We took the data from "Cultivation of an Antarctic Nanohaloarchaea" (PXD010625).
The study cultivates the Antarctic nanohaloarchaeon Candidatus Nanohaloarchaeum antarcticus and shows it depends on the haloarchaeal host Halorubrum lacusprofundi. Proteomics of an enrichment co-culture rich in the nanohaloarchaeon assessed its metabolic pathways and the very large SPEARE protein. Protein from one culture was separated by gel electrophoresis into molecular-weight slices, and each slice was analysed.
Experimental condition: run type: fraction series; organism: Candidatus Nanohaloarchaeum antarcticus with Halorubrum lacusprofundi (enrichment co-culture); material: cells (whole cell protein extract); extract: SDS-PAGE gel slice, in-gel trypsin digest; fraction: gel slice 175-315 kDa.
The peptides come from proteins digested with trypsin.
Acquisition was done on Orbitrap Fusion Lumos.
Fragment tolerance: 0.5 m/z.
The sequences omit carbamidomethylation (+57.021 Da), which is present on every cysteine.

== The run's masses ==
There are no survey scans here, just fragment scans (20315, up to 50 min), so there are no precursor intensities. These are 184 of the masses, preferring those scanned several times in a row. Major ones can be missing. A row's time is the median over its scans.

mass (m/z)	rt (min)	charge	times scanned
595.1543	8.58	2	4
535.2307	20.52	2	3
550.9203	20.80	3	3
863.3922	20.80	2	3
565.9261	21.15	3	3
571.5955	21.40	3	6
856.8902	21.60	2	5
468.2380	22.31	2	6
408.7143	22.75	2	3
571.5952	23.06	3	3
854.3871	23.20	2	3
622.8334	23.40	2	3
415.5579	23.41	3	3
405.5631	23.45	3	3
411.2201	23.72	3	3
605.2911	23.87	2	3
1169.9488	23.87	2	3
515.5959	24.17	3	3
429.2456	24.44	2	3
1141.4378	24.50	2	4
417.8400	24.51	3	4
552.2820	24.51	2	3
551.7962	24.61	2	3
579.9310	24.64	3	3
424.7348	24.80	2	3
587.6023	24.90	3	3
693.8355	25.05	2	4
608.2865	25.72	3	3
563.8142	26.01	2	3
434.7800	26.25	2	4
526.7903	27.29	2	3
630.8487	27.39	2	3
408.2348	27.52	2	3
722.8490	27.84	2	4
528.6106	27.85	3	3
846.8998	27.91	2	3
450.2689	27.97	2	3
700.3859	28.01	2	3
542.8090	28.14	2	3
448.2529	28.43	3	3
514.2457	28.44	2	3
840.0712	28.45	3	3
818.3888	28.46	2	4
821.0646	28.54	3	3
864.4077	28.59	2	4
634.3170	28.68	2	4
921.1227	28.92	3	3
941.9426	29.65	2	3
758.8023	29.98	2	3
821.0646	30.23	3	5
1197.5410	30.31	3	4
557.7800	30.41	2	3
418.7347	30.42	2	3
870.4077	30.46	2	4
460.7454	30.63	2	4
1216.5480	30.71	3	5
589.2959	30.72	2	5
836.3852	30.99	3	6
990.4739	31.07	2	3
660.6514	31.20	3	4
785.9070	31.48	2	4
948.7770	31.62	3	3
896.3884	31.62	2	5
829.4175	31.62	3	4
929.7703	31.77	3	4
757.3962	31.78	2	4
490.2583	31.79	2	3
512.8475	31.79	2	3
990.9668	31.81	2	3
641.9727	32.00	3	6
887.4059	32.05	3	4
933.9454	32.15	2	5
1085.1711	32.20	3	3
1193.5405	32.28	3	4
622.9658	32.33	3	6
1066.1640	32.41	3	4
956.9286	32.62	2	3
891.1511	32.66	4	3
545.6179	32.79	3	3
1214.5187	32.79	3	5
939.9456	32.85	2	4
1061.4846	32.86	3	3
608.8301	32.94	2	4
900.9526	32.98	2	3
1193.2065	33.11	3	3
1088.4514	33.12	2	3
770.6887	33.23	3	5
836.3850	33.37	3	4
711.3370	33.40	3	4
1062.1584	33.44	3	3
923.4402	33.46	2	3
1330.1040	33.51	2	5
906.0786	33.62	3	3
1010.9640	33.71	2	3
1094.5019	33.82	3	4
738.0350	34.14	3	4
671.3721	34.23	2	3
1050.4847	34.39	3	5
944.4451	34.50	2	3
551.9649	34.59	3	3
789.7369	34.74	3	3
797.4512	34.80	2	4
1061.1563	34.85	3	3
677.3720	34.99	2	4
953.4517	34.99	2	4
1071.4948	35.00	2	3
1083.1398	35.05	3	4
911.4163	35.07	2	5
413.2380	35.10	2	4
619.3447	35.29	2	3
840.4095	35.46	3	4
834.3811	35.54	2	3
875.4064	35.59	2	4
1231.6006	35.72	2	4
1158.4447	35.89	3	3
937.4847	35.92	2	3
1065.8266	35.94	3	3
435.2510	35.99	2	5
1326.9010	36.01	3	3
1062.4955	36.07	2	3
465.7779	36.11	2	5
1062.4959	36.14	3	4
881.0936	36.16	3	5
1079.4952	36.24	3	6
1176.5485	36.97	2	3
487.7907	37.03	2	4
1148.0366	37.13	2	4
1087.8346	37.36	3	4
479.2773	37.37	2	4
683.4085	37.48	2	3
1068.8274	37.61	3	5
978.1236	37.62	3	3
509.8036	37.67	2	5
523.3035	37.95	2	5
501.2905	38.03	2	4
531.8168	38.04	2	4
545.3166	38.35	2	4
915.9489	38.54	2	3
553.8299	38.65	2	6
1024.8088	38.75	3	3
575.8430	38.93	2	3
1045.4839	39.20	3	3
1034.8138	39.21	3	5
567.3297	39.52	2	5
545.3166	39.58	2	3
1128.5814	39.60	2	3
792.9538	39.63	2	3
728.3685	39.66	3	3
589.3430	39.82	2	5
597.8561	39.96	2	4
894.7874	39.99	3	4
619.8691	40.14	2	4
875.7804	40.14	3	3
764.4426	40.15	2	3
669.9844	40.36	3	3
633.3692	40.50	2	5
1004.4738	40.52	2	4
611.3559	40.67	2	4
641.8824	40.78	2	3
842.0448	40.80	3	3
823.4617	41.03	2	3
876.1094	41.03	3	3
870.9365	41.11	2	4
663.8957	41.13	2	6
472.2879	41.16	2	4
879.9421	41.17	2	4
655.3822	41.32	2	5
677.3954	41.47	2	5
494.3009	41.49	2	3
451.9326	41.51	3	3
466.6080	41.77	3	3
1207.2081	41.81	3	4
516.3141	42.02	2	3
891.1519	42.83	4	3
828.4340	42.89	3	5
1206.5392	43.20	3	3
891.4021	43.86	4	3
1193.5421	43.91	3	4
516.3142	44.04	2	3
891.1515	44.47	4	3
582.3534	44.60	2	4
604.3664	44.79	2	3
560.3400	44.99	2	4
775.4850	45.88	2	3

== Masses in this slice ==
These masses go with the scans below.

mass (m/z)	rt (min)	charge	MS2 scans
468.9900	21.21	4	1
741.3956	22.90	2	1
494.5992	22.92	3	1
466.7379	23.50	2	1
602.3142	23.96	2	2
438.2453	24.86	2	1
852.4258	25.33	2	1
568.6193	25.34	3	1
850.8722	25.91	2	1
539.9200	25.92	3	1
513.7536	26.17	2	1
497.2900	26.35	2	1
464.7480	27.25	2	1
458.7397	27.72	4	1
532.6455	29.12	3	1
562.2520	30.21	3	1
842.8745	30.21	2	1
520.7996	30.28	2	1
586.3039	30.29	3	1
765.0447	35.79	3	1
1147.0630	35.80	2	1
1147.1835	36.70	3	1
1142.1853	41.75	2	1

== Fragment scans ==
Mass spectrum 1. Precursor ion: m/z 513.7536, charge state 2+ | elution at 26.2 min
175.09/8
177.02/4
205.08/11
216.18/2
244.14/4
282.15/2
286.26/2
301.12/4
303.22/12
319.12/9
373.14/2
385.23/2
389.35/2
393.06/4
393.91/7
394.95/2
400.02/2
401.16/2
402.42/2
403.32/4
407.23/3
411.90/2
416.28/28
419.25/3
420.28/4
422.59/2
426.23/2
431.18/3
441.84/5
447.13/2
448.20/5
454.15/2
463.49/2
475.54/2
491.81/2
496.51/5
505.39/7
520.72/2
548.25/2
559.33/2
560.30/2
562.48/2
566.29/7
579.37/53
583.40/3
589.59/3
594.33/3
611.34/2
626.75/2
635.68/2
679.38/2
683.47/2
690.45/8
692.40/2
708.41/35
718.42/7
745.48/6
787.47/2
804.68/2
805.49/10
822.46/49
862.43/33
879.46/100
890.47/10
Sequence: FGNEYIQR [near certain]
Annotation:
* 879.46 = y7
* 579.37 = y4
* 822.46 = y6
* 708.41 = y5
* 862.43 = y7-NH3
* 416.28 = y3
* 303.22 = y2
* 205.08 = b2
* 805.49 = y6-NH3
* 319.12 = b3
* 175.09 = y1
* 690.45 = y5-H2O
* 448.20 = b4
* 301.12 = b3-H2O
* 431.18 = b4-NH3
* 594.33 = b5-NH3
* 286.26 = y2-NH3

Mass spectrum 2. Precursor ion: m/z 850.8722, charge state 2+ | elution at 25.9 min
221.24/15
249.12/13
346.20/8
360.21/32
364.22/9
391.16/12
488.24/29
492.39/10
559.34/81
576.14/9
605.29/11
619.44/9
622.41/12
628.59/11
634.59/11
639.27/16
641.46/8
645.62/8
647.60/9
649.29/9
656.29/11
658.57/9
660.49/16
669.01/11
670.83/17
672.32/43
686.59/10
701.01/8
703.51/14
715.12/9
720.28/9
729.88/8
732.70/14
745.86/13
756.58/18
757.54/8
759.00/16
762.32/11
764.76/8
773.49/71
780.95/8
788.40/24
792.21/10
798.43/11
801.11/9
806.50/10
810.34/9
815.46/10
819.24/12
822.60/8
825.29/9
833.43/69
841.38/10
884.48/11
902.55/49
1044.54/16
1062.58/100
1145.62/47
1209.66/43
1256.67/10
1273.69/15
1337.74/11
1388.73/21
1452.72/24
Sequence: TFDQM(ox)CETIAQGGAR [near certain]
Annotation:
* 1062.58 = y10
* 559.34 = y6
* 773.49 = y8
* 902.55 = y9
* 672.32 = y7
* 1209.66 = y11
* 360.21 = y4
* 488.24 = y5
* 1452.72 = y13
* 1044.54 = y10-H2O
* 639.27 = b5
* 221.24 = a2
* 249.12 = b2
* 884.48 = y9-H2O
* 605.29 = y11(2+)
* 1337.74 = y12
* 492.39 = b4
* 364.22 = b3
* 346.20 = b3-H2O

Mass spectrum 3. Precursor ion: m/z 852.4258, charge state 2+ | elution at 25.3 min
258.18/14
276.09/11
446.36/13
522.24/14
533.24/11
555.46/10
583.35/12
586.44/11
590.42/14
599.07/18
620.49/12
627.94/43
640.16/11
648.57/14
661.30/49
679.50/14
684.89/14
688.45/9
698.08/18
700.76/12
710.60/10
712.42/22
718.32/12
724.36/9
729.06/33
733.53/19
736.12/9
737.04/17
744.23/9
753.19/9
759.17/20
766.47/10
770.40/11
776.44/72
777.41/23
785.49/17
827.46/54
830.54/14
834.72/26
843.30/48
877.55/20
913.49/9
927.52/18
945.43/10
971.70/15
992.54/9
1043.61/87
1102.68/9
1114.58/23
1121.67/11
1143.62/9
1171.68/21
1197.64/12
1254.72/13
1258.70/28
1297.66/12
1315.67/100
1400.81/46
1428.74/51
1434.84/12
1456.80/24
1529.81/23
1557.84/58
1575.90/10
Sequence: IREALEDTDAGSGIEK [near certain]
Annotation:
* 1315.67 = b13
* 1043.61 = b9
* 776.44 = y8
* 1557.84 = b15
* 827.46 = b7
* 1428.74 = b14
* 661.30 = y7
* 843.30 = precursor-H2O(2+)
* 1258.70 = b12
* 1529.81 = a15
* 777.41 = y8+i
* 1114.58 = b10
* 712.42 = b6
* 1171.68 = b11
* 877.55 = y9
* 590.42 = y6
* 258.18 = y2-H2O
* 446.36 = y4
* 1297.66 = b13-H2O
* 1434.84 = y14
* 583.35 = b5
* 533.24 = y5
* 1121.67 = y11
* 586.44 = b11(2+)
* 276.09 = y2
* 555.46 = a5
* 992.54 = y10
* 1143.62 = a11

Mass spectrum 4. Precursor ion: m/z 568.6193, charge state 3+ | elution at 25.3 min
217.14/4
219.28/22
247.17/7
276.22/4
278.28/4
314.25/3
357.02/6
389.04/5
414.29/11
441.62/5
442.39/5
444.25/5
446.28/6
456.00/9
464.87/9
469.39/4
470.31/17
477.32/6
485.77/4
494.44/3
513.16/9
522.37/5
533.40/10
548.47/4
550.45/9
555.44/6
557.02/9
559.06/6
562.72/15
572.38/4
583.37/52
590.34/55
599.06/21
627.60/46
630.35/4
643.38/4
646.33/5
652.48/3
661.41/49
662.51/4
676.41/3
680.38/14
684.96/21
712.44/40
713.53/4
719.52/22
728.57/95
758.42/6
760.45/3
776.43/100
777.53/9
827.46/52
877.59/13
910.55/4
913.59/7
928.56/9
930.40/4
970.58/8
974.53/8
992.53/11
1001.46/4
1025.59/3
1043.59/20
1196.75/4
The same neutral mass as scan 3, in a different charge state and at about the same time. Recurring here: that scan's y2, y4, y5, y6, y7, y8, y9 and y10.
Sequence: IREALEDTDAGSGIEK [near certain]
Annotation:
* 776.43 = y8
* 590.34 = y6
* 583.37 = b5
* 827.46 = b7
* 661.41 = y7
* 712.44 = b6
* 1043.59 = b9
* 470.31 = b4
* 562.72 = precursor-H2O(3+)
* 877.59 = y9
* 992.53 = y10
* 414.29 = b7(2+)
* 533.40 = y5
* 456.00 = b8-H2O(2+)
* 777.53 = y8+i
* 464.87 = b8(2+)
* 928.56 = b8
* 974.53 = y10-H2O
* 555.44 = a5
* 758.42 = y8-H2O
* 446.28 = y4
* 522.37 = b9(2+)
* 910.55 = b8-H2O
* 662.51 = y7+i
* 643.38 = y7-H2O
* 276.22 = y2
* 572.38 = y6-H2O
* 713.53 = b6+i
* 1025.59 = b9-H2O

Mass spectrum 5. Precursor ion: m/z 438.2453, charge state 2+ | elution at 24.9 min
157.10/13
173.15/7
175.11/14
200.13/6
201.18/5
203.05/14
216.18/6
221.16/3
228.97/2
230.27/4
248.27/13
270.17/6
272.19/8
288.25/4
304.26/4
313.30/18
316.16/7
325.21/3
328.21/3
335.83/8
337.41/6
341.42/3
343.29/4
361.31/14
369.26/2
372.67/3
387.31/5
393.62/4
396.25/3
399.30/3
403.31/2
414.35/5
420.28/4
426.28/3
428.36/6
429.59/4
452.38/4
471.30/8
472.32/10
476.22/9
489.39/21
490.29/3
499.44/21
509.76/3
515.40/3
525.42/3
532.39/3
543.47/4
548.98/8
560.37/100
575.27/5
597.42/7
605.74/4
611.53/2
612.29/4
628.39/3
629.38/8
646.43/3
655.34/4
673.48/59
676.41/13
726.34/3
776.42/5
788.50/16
Sequence: SDIAQITK [near certain]
Annotation:
* 560.37 = y5
* 673.48 = y6
* 489.39 = y4
* 788.50 = y7
* 203.05 = b2
* 175.11 = a2
* 361.31 = y3
* 248.27 = y2
* 472.32 = y4-NH3
* 471.30 = y4-H2O
* 316.16 = b3
* 387.31 = b4
* 288.25 = a3
* 343.29 = y3-H2O
* 628.39 = b6
* 515.40 = b5
* 490.29 = y4+i
* 369.26 = b4-H2O

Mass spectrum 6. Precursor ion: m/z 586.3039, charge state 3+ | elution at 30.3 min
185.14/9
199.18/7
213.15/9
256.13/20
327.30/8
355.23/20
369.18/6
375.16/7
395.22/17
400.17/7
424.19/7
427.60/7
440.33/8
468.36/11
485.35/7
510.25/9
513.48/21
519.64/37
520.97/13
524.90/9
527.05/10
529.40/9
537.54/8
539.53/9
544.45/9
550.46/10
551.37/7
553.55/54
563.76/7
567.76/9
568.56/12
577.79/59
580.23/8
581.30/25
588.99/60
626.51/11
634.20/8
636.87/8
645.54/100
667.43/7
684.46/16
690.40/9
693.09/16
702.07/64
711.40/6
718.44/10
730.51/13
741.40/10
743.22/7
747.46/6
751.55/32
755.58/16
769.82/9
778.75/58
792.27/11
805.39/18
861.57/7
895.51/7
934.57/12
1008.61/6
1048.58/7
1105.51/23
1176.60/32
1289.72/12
Sequence: AAIVILAGNESHADYGR [near certain]
Annotation:
* 645.54 = y12(2+)
* 702.07 = y13(2+)
* 588.99 = b12(2+) or y11(2+)
* 553.55 = y10(2+)
* 1176.60 = y11 or b12
* 751.55 = y14(2+)
* 581.30 = y5
* 1105.51 = y10
* 256.13 = b3
* 355.23 = b4
* 805.39 = y7
* 395.22 = y3
* 693.09 = y13-H2O(2+)
* 934.57 = b10-H2O or y8
* 1289.72 = y12
* 468.36 = b5
* 792.27 = b16(2+)
* 718.44 = y6
* 510.25 = y4
* 544.45 = y10-H2O(2+)
* 524.90 = y9(2+)
* 327.30 = a4
* 440.33 = a5
* 1048.58 = y9
* 369.18 = y10(3+)

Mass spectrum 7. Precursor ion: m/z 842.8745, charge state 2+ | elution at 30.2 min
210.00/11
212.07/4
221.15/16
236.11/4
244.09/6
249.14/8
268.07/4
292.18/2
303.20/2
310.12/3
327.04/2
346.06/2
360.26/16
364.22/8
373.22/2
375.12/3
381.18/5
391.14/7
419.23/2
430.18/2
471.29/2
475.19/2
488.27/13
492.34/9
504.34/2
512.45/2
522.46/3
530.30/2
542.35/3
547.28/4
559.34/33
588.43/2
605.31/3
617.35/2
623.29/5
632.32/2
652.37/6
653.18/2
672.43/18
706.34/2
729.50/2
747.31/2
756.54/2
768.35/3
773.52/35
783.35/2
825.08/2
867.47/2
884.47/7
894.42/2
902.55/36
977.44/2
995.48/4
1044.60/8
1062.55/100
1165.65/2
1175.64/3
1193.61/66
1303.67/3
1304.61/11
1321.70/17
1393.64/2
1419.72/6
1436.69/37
Compared with scan 2, this peptide measures about 16.00 Da lighter. The peaks in common include that scan's b4, y4, y5, y6, y7, y8, y9 and y10. Shifted by that mass: scan 2's b5 to 623.29, y11 to 1193.61, y12 to 1321.70, y13 to 1436.69.
Sequence: TFDQMCETIAQGGAR [near certain]
Annotation:
* 1062.55 = y10
* 1193.61 = y11
* 1436.69 = y13
* 902.55 = y9
* 773.52 = y8
* 559.34 = y6
* 672.43 = y7
* 1321.70 = y12
* 360.26 = y4
* 221.15 = a2
* 488.27 = y5
* 1304.61 = y12-NH3
* 492.34 = b4
* 249.14 = b2
* 364.22 = b3
* 1044.60 = y10-H2O
* 652.37 = y12-H2O(2+)
* 1419.72 = y13-NH3
* 623.29 = b5
* 995.48 = b8-H2O
* 542.35 = y6-NH3
* 1303.67 = y12-H2O
* 1175.64 = y11-H2O
* 605.31 = b5-H2O
* 475.19 = b4-NH3
* 588.43 = y11-H2O(2+)
* 303.20 = y3
* 756.54 = y8-NH3
* 471.29 = y5-NH3
* 783.35 = b6
* 894.42 = b7-H2O

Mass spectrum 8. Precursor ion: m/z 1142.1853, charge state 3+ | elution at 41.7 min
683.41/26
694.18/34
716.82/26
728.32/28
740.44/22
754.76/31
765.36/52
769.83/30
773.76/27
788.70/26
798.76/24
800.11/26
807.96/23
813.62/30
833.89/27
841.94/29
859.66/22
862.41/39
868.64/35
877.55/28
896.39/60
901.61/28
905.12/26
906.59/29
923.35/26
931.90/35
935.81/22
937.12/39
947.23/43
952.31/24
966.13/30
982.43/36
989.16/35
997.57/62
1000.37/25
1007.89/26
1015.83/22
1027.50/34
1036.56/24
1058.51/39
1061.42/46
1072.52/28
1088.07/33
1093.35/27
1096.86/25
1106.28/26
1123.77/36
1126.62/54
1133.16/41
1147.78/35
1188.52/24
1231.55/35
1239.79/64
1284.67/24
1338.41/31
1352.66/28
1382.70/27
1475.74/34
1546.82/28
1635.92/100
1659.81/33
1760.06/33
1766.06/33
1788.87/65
Sequence: ARADGPDAFGGTDEDALEPDALLETMAGFGNSGR at M+1 [near certain]
Annotation:
* 1635.92 = y16
* 1788.87 = b18
* 1239.79 = y12
* 997.57 = y10
* 896.39 = y9
* 1126.62 = y11
* 765.36 = y8
* 1231.55 = b13
* 1475.74 = b15
* 694.18 = y7
* 1659.81 = b17
* 966.13 = y19-H2O(2+)
* 901.61 = b9
* 1352.66 = y13
* 1546.82 = b16
* 1093.35 = b22(2+)
* 683.41 = b7
* 1036.56 = b21(2+)

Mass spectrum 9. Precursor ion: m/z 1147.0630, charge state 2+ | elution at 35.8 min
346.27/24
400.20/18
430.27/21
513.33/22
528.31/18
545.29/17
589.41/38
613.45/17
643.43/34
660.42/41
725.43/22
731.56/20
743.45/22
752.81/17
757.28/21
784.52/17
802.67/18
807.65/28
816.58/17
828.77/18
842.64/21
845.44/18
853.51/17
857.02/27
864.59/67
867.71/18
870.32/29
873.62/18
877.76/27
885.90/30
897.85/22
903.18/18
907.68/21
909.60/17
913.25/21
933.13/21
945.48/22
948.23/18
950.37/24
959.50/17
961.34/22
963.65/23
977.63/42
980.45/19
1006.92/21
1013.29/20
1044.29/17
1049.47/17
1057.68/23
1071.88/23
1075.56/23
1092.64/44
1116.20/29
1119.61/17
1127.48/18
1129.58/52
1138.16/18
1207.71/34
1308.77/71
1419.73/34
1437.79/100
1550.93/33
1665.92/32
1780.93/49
Sequence: VVSNLDDIETDDLGFAGSVAQK [near certain]
Annotation:
* 1437.79 = y14
* 1308.77 = y13
* 864.59 = y9
* 1780.93 = y17
* 1092.64 = y11
* 977.63 = y10
* 660.42 = y7
* 589.41 = y6
* 1207.71 = y12
* 643.43 = y7-NH3
* 1550.93 = y15
* 1665.92 = y16
* 807.65 = y8
* 346.27 = y3
* 743.45 = b7
* 513.33 = b5
* 725.43 = b7-H2O
* 1138.16 = precursor-H2O(2+)
* 400.20 = b4

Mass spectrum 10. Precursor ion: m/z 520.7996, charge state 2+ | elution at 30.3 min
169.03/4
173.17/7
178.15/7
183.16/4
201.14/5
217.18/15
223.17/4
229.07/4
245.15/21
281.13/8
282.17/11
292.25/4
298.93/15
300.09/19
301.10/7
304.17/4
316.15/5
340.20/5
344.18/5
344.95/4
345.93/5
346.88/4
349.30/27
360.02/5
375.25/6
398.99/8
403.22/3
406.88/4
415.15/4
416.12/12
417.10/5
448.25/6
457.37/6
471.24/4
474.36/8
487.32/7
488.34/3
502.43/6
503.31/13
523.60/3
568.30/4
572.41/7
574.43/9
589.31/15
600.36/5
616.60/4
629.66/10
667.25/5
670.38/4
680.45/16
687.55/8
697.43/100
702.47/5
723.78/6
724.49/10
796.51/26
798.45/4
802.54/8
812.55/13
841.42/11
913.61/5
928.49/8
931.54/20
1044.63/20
Sequence: IMVPITNPR [toss-up]
Annotation:
* 697.43 = y6
* 349.30 = y6(2+)
* 796.51 = y7
* 245.15 = b2
* 680.45 = y6-NH3
* 217.18 = a2
* 487.32 = y4
* 344.18 = b3
* 316.15 = a3
* 600.36 = y5

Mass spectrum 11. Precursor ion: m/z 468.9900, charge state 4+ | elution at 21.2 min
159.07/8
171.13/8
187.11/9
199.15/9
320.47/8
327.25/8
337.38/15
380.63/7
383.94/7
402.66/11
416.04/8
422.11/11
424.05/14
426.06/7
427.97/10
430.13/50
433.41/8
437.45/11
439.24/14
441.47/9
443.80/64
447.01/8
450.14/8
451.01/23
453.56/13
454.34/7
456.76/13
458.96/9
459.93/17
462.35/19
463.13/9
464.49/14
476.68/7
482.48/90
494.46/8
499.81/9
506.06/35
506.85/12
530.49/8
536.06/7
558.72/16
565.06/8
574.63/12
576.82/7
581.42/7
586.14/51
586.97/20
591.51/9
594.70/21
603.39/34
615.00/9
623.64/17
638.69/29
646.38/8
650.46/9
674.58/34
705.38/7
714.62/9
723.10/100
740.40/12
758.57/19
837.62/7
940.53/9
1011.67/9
Sequence: no peptide assigned

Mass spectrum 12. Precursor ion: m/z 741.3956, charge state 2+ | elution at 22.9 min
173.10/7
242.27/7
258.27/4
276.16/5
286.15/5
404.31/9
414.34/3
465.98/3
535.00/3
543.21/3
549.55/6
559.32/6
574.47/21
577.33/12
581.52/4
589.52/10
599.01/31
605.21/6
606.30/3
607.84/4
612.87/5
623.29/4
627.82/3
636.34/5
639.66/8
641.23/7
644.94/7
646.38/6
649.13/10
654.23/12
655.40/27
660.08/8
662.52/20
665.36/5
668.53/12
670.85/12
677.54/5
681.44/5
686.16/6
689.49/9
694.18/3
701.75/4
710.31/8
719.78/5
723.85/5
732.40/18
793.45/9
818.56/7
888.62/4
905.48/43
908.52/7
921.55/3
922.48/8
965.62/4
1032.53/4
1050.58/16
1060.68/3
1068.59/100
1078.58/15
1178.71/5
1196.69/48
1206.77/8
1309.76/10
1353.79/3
Sequence: TAIKYSEDGIKEK [near certain]
Annotation:
* 1068.59 = y9
* 1196.69 = y10
* 905.48 = y8
* 599.01 = y10(2+)
* 655.40 = y11(2+)
* 574.47 = y5
* 732.40 = precursor-H2O(2+)
* 1050.58 = y9-H2O or a10
* 1078.58 = b10
* 668.53 = b12(2+)
* 577.33 = b5
* 1309.76 = y11
* 689.49 = y6
* 404.31 = y3
* 793.45 = b7
* 1206.77 = b11
* 173.10 = b2
* 818.56 = y7
* 908.52 = b8
* 646.38 = b6-H2O
* 559.32 = b5-H2O
* 286.15 = b3
* 276.16 = y2
* 965.62 = b9
* 535.00 = y9(2+)
* 414.34 = b4
* 1060.68 = b10-H2O

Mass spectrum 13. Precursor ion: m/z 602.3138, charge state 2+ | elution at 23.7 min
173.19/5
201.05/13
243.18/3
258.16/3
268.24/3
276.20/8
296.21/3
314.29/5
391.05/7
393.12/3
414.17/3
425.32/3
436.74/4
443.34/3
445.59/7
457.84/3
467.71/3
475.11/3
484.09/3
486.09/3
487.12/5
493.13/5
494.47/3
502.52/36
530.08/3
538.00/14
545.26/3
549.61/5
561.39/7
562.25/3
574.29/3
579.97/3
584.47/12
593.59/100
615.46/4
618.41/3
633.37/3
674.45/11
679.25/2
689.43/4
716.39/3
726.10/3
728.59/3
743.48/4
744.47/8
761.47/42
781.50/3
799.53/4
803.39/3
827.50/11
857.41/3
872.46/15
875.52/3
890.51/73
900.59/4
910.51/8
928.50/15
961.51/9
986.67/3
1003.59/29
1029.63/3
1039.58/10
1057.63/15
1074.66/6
Sequence: EAIESLREEK [near certain]
Annotation:
* 593.59 = precursor-H2O(2+)
* 890.51 = y7
* 761.47 = y6
* 502.52 = y8(2+)
* 1003.59 = y8
* 1057.63 = b9 or y9-NH3
* 928.50 = b8
* 872.46 = y7-H2O
* 538.00 = y9(2+)
* 201.05 = b2
* 674.45 = y5
* 1039.58 = b9-H2O
* 276.20 = y2
* 744.47 = y6-NH3
* 910.51 = b8-H2O
* 561.39 = y4
* 1074.66 = y9
* 314.29 = b3
* 173.19 = a2
* 743.48 = y6-H2O
* 799.53 = b7
* 258.16 = y2-H2O
* 296.21 = b3-H2O
* 443.34 = b4
* 425.32 = b4-H2O
* 781.50 = b7-H2O
* 562.25 = y4+i

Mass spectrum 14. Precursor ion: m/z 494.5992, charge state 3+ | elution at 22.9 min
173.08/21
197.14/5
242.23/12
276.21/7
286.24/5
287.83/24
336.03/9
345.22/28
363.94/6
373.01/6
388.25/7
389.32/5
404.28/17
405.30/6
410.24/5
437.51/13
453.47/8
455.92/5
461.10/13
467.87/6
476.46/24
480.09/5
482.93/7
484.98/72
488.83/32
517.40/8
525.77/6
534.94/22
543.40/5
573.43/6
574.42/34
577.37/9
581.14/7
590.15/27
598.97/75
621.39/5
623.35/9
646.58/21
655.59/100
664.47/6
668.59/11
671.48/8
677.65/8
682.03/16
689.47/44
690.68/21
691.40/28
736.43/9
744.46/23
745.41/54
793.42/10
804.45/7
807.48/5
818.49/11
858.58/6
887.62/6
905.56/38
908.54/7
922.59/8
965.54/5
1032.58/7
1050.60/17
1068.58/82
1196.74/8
The same neutral mass as scan 12, in a different charge state and at about the same time. The peaks in common include scan 12's y6, y7, y8, y9, y9(2+), y10, y10(2+) and y11(2+).
Sequence: TAIKYSEDGIKEK [near certain]
Annotation:
* 655.59 = y11(2+)
* 1068.58 = y9
* 598.97 = y10(2+)
* 689.47 = y6
* 905.56 = y8
* 574.42 = y5
* 488.83 = precursor-H2O(3+)
* 345.22 = y6(2+)
* 287.83 = y5(2+)
* 534.94 = y9(2+)
* 646.58 = y11-H2O(2+)
* 173.08 = b2
* 1050.60 = y9-H2O or a10
* 404.28 = y3
* 682.03 = y12-H2O(2+)
* 437.51 = y11(3+)
* 461.10 = y12(3+)
* 818.49 = y7
* 668.59 = b12(2+)
* 793.42 = b7
* 577.37 = b5
* 671.48 = y6-H2O
* 453.47 = y8(2+)
* 517.40 = y4
* 1196.74 = y10
* 908.54 = b8
* 388.25 = b7-H2O(2+)
* 276.21 = y2
* 525.77 = y9-H2O(2+)
* 664.47 = b6
* 405.30 = y3+i
* 286.24 = b3
* 965.54 = b9

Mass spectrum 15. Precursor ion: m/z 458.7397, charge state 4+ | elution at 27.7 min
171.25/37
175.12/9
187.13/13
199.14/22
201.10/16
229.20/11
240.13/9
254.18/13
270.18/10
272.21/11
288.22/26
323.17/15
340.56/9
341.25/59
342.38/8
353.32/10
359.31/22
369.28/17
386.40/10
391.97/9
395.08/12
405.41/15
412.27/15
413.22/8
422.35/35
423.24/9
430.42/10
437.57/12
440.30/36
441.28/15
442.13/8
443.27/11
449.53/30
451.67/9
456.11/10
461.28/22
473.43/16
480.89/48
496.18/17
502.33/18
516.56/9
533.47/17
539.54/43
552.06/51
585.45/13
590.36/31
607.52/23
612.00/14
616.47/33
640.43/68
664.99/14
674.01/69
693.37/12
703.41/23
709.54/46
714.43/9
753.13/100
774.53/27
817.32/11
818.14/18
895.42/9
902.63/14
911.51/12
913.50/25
Sequence: VVESADEAEKALESAKR [near certain]
Annotation:
* 753.13 = y14(2+)
* 674.01 = y12(2+)
* 552.06 = y10(2+)
* 709.54 = y13(2+)
* 171.25 = a2
* 616.47 = y11(2+)
* 590.36 = y5
* 449.53 = y12(3+)
* 774.53 = y7
* 703.41 = y6
* 461.28 = y4
* 199.14 = b2
* 902.63 = y8
* 817.32 = y15(2+)
* 516.56 = y9(2+)
* 175.12 = y1

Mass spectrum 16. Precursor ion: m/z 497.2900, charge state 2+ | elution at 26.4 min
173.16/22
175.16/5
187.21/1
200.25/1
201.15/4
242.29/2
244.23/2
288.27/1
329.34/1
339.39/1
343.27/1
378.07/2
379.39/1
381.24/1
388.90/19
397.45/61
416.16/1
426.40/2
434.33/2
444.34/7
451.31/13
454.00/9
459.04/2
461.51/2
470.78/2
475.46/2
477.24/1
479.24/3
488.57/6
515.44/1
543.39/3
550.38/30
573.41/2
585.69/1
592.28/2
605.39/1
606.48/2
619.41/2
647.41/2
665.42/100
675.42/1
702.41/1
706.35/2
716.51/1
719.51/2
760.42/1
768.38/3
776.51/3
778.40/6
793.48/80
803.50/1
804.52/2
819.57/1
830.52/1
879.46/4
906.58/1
Sequence: SLKDVYLR [near certain]
Annotation:
* 665.42 = y5
* 793.48 = y6
* 397.45 = y6(2+)
* 550.38 = y4
* 173.16 = a2
* 451.31 = y3
* 454.00 = y7(2+)
* 444.34 = b4
* 488.57 = precursor-H2O(2+)
* 175.16 = y1
* 201.15 = b2
* 543.39 = b5
* 776.51 = y6-NH3
* 706.35 = b6

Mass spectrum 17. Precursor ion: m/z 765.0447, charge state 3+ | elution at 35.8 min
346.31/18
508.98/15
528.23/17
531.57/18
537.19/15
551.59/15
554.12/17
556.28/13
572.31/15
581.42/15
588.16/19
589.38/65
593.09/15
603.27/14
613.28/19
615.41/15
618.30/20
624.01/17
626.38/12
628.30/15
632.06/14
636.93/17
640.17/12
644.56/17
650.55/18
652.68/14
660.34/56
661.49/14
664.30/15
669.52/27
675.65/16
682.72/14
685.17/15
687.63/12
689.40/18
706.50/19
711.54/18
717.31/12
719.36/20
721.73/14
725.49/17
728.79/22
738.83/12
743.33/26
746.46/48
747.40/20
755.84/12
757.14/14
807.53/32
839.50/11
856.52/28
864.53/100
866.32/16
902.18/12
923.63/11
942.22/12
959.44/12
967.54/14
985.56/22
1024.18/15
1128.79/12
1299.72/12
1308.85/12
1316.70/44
The same neutral mass as scan 9, at another charge and at about the same time. Recurring here: scan 9's b7, y3, y6, y7, y8, y9 and y13.
Sequence: VVSNLDDIETDDLGFAGSVAQK [very likely]
Annotation:
* 864.53 = y9
* 589.38 = y6
* 660.34 = y7
* 1316.70 = b12
* 807.53 = y8
* 856.52 = b8
* 743.33 = b7
* 985.56 = b9
* 719.36 = y14(2+)
* 706.50 = b13-H2O(2+)
* 346.31 = y3
* 661.49 = y7+i
* 967.54 = b9-H2O
* 1308.85 = y13
* 839.50 = b8-NH3

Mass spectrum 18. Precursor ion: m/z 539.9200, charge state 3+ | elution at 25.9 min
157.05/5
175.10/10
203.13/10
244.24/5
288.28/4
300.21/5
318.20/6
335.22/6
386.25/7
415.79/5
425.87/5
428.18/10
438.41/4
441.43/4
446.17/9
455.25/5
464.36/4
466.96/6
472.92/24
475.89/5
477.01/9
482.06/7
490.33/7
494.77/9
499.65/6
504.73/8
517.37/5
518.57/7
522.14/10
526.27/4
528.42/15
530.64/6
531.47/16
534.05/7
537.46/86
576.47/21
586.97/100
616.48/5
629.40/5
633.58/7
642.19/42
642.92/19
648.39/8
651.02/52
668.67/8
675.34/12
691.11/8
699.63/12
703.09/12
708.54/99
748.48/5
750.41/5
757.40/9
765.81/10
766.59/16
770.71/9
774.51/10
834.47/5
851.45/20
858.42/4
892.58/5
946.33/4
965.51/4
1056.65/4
Sequence: SDDQVENALAERDR [near certain]
Annotation:
* 586.97 = y10(2+) or b11(2+)
* 708.54 = y12(2+)
* 537.46 = y9(2+)
* 651.02 = y11(2+)
* 472.92 = y8(2+) or y12(3+)
* 522.14 = b10(2+)
* 203.13 = b2
* 765.81 = y13(2+)
* 428.18 = b4-H2O or y3-H2O
* 175.10 = y1
* 446.17 = y3 or b4
* 318.20 = b3
* 157.05 = y1-H2O
* 415.79 = y7(2+)
* 629.40 = y5-NH3
* 288.28 = y4(2+)

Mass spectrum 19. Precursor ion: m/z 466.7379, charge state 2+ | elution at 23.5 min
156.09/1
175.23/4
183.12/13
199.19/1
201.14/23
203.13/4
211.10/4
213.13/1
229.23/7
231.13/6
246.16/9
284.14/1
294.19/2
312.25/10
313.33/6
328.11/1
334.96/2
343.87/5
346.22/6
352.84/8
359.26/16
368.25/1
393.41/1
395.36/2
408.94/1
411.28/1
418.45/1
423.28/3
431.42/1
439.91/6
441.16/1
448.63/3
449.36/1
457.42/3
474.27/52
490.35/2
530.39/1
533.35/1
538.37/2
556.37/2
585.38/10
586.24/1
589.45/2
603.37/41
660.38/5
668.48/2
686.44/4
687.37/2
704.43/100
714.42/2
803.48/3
Sequence: EVTEDIAR [near certain]
Annotation:
* 704.43 = y6
* 474.27 = y4
* 603.37 = y5
* 201.14 = a2
* 359.26 = y3
* 585.38 = y5-H2O
* 312.25 = b3-H2O
* 246.16 = y2
* 352.84 = y6(2+)
* 211.10 = b2-H2O
* 175.23 = y1
* 686.44 = y6-H2O
* 803.48 = y7
* 586.24 = y5-H2O+i

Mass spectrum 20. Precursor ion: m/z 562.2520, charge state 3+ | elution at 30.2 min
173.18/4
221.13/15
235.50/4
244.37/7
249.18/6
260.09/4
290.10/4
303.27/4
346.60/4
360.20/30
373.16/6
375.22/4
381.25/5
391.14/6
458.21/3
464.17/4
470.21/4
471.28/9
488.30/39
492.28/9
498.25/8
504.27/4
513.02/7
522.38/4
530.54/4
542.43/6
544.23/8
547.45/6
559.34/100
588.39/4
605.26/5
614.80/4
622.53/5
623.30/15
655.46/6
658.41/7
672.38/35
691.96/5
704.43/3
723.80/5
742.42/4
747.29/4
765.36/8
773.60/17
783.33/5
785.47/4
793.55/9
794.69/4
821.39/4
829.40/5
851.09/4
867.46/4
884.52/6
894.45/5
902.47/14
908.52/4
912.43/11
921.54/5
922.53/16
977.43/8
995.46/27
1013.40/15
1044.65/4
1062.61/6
Same neutral mass as scan 7, in a different charge state and at about the same time. Recurring here: that scan's y3, y4, y5, y6, y7, y8, y9 and y10.
Sequence: TFDQMCETIAQGGAR [near certain]
Annotation:
* 559.34 = y6
* 488.30 = y5
* 672.38 = y7
* 360.20 = y4
* 995.46 = b8-H2O
* 773.60 = y8
* 623.30 = b5
* 1013.40 = b8
* 221.13 = a2
* 902.47 = y9
* 912.43 = b7
* 471.28 = y5-NH3
* 492.28 = b4
* 498.25 = b8-H2O(2+)
* 765.36 = b6-H2O
* 884.52 = y9-H2O
* 249.18 = b2
* 1062.61 = y10
* 691.96 = b12(2+)
* 783.33 = b6
* 605.26 = b5-H2O
* 303.27 = y3

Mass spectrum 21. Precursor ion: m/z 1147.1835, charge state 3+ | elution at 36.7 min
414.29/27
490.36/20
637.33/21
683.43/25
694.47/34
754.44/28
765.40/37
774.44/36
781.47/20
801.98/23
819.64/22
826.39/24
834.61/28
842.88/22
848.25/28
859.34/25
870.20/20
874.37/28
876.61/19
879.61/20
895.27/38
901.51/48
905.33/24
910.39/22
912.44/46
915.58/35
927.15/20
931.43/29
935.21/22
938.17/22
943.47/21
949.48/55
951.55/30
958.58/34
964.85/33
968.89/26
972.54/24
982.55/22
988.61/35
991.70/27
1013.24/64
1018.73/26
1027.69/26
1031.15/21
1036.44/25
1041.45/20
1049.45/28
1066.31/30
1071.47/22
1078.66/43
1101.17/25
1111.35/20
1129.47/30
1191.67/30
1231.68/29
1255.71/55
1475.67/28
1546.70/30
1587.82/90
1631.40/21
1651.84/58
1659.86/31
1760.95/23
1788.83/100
Sequence: ARADGPDAFGGTDEDALEPDALLETM(ox)AGFGNSGR [near certain]
Annotation:
* 1788.83 = b18
* 1651.84 = y16
* 1255.71 = y12
* 901.51 = b9
* 912.44 = y9
* 895.27 = b18(2+)
* 765.40 = y8
* 694.47 = y7
* 958.58 = b10
* 1659.86 = b17
* 1546.70 = b16
* 1231.68 = b13
* 754.44 = b8
* 1475.67 = b15
* 414.29 = b4
* 1027.69 = b21-H2O(2+)
* 1036.44 = b21(2+)
* 683.43 = b7
* 826.39 = y16(2+)
* 943.47 = b19(2+)
* 637.33 = y6
* 490.36 = y5

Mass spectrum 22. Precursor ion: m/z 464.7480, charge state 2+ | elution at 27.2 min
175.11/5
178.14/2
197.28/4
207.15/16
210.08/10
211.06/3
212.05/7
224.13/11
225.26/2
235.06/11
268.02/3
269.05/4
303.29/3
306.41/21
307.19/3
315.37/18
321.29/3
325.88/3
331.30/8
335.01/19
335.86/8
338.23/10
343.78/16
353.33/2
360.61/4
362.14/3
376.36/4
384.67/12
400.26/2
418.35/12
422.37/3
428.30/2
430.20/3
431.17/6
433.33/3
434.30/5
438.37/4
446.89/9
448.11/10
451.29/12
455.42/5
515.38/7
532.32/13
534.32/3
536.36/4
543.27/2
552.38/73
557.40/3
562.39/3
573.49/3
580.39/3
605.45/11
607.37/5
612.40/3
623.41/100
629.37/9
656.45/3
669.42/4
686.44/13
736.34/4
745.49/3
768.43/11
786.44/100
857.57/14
Sequence: AAYATLYR [near certain]
Annotation:
* 623.41 = y5
* 786.44 = y6
* 552.38 = y4
* 857.57 = y7
* 451.29 = y3
* 605.45 = y5-H2O
* 768.43 = y6-H2O
* 338.23 = y2
* 434.30 = y3-NH3
* 175.11 = y1
* 736.34 = b7-H2O
* 321.29 = y2-NH3
* 534.32 = y4-H2O
* 433.33 = y3-H2O

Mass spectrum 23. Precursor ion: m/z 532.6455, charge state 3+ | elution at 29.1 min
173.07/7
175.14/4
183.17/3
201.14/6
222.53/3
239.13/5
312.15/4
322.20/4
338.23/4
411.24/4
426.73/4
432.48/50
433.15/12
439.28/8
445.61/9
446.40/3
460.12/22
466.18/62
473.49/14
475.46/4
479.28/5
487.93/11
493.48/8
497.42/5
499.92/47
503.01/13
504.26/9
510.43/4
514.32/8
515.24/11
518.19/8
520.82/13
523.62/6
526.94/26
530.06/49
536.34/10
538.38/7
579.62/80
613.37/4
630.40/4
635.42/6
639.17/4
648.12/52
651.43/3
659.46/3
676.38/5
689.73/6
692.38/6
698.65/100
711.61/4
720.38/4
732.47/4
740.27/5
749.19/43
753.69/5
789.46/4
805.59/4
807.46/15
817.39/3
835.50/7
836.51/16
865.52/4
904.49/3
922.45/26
Sequence: VTTHVLTTIGELRR [near certain]
Annotation:
* 698.65 = y12(2+)
* 579.62 = y10(2+)
* 466.18 = y12(3+)
* 648.12 = y11(2+)
* 432.48 = y11(3+)
* 530.06 = y9(2+)
* 499.92 = y13(3+)
* 749.19 = y13(2+)
* 526.94 = precursor-H2O(3+)
* 473.49 = y8(2+)
* 520.82 = y9-H2O(2+)
* 439.28 = b4
* 538.38 = b5
* 173.07 = a2
* 201.14 = b2
* 175.14 = y1
* 630.40 = y5
* 711.61 = b13(2+)
* 613.37 = y5-NH3
* 183.17 = b2-H2O
* 651.43 = b6

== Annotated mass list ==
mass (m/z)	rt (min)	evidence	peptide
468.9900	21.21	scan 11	not assigned
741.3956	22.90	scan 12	TAIKYSEDGIKEK
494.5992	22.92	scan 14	TAIKYSEDGIKEK
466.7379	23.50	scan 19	EVTEDIAR
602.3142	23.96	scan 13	EAIESLREEK
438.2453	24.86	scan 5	SDIAQITK
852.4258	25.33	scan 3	IREALEDTDAGSGIEK
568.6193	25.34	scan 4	IREALEDTDAGSGIEK
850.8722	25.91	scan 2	TFDQM(ox)CETIAQGGAR
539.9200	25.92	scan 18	SDDQVENALAERDR
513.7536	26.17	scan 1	FGNEYIQR
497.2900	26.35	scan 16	SLKDVYLR
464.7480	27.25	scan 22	AAYATLYR
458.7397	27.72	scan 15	VVESADEAEKALESAKR
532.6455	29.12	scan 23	VTTHVLTTIGELRR
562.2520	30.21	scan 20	TFDQMCETIAQGGAR
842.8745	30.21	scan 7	TFDQMCETIAQGGAR
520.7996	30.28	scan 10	IMVPITNPR (uncertain)
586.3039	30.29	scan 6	AAIVILAGNESHADYGR
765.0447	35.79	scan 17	VVSNLDDIETDDLGFAGSVAQK
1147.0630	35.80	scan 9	VVSNLDDIETDDLGFAGSVAQK
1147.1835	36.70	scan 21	ARADGPDAFGGTDEDALEPDALLETM(ox)AGFGNSGR
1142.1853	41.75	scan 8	ARADGPDAFGGTDEDALEPDALLETMAGFGNSGR at M+1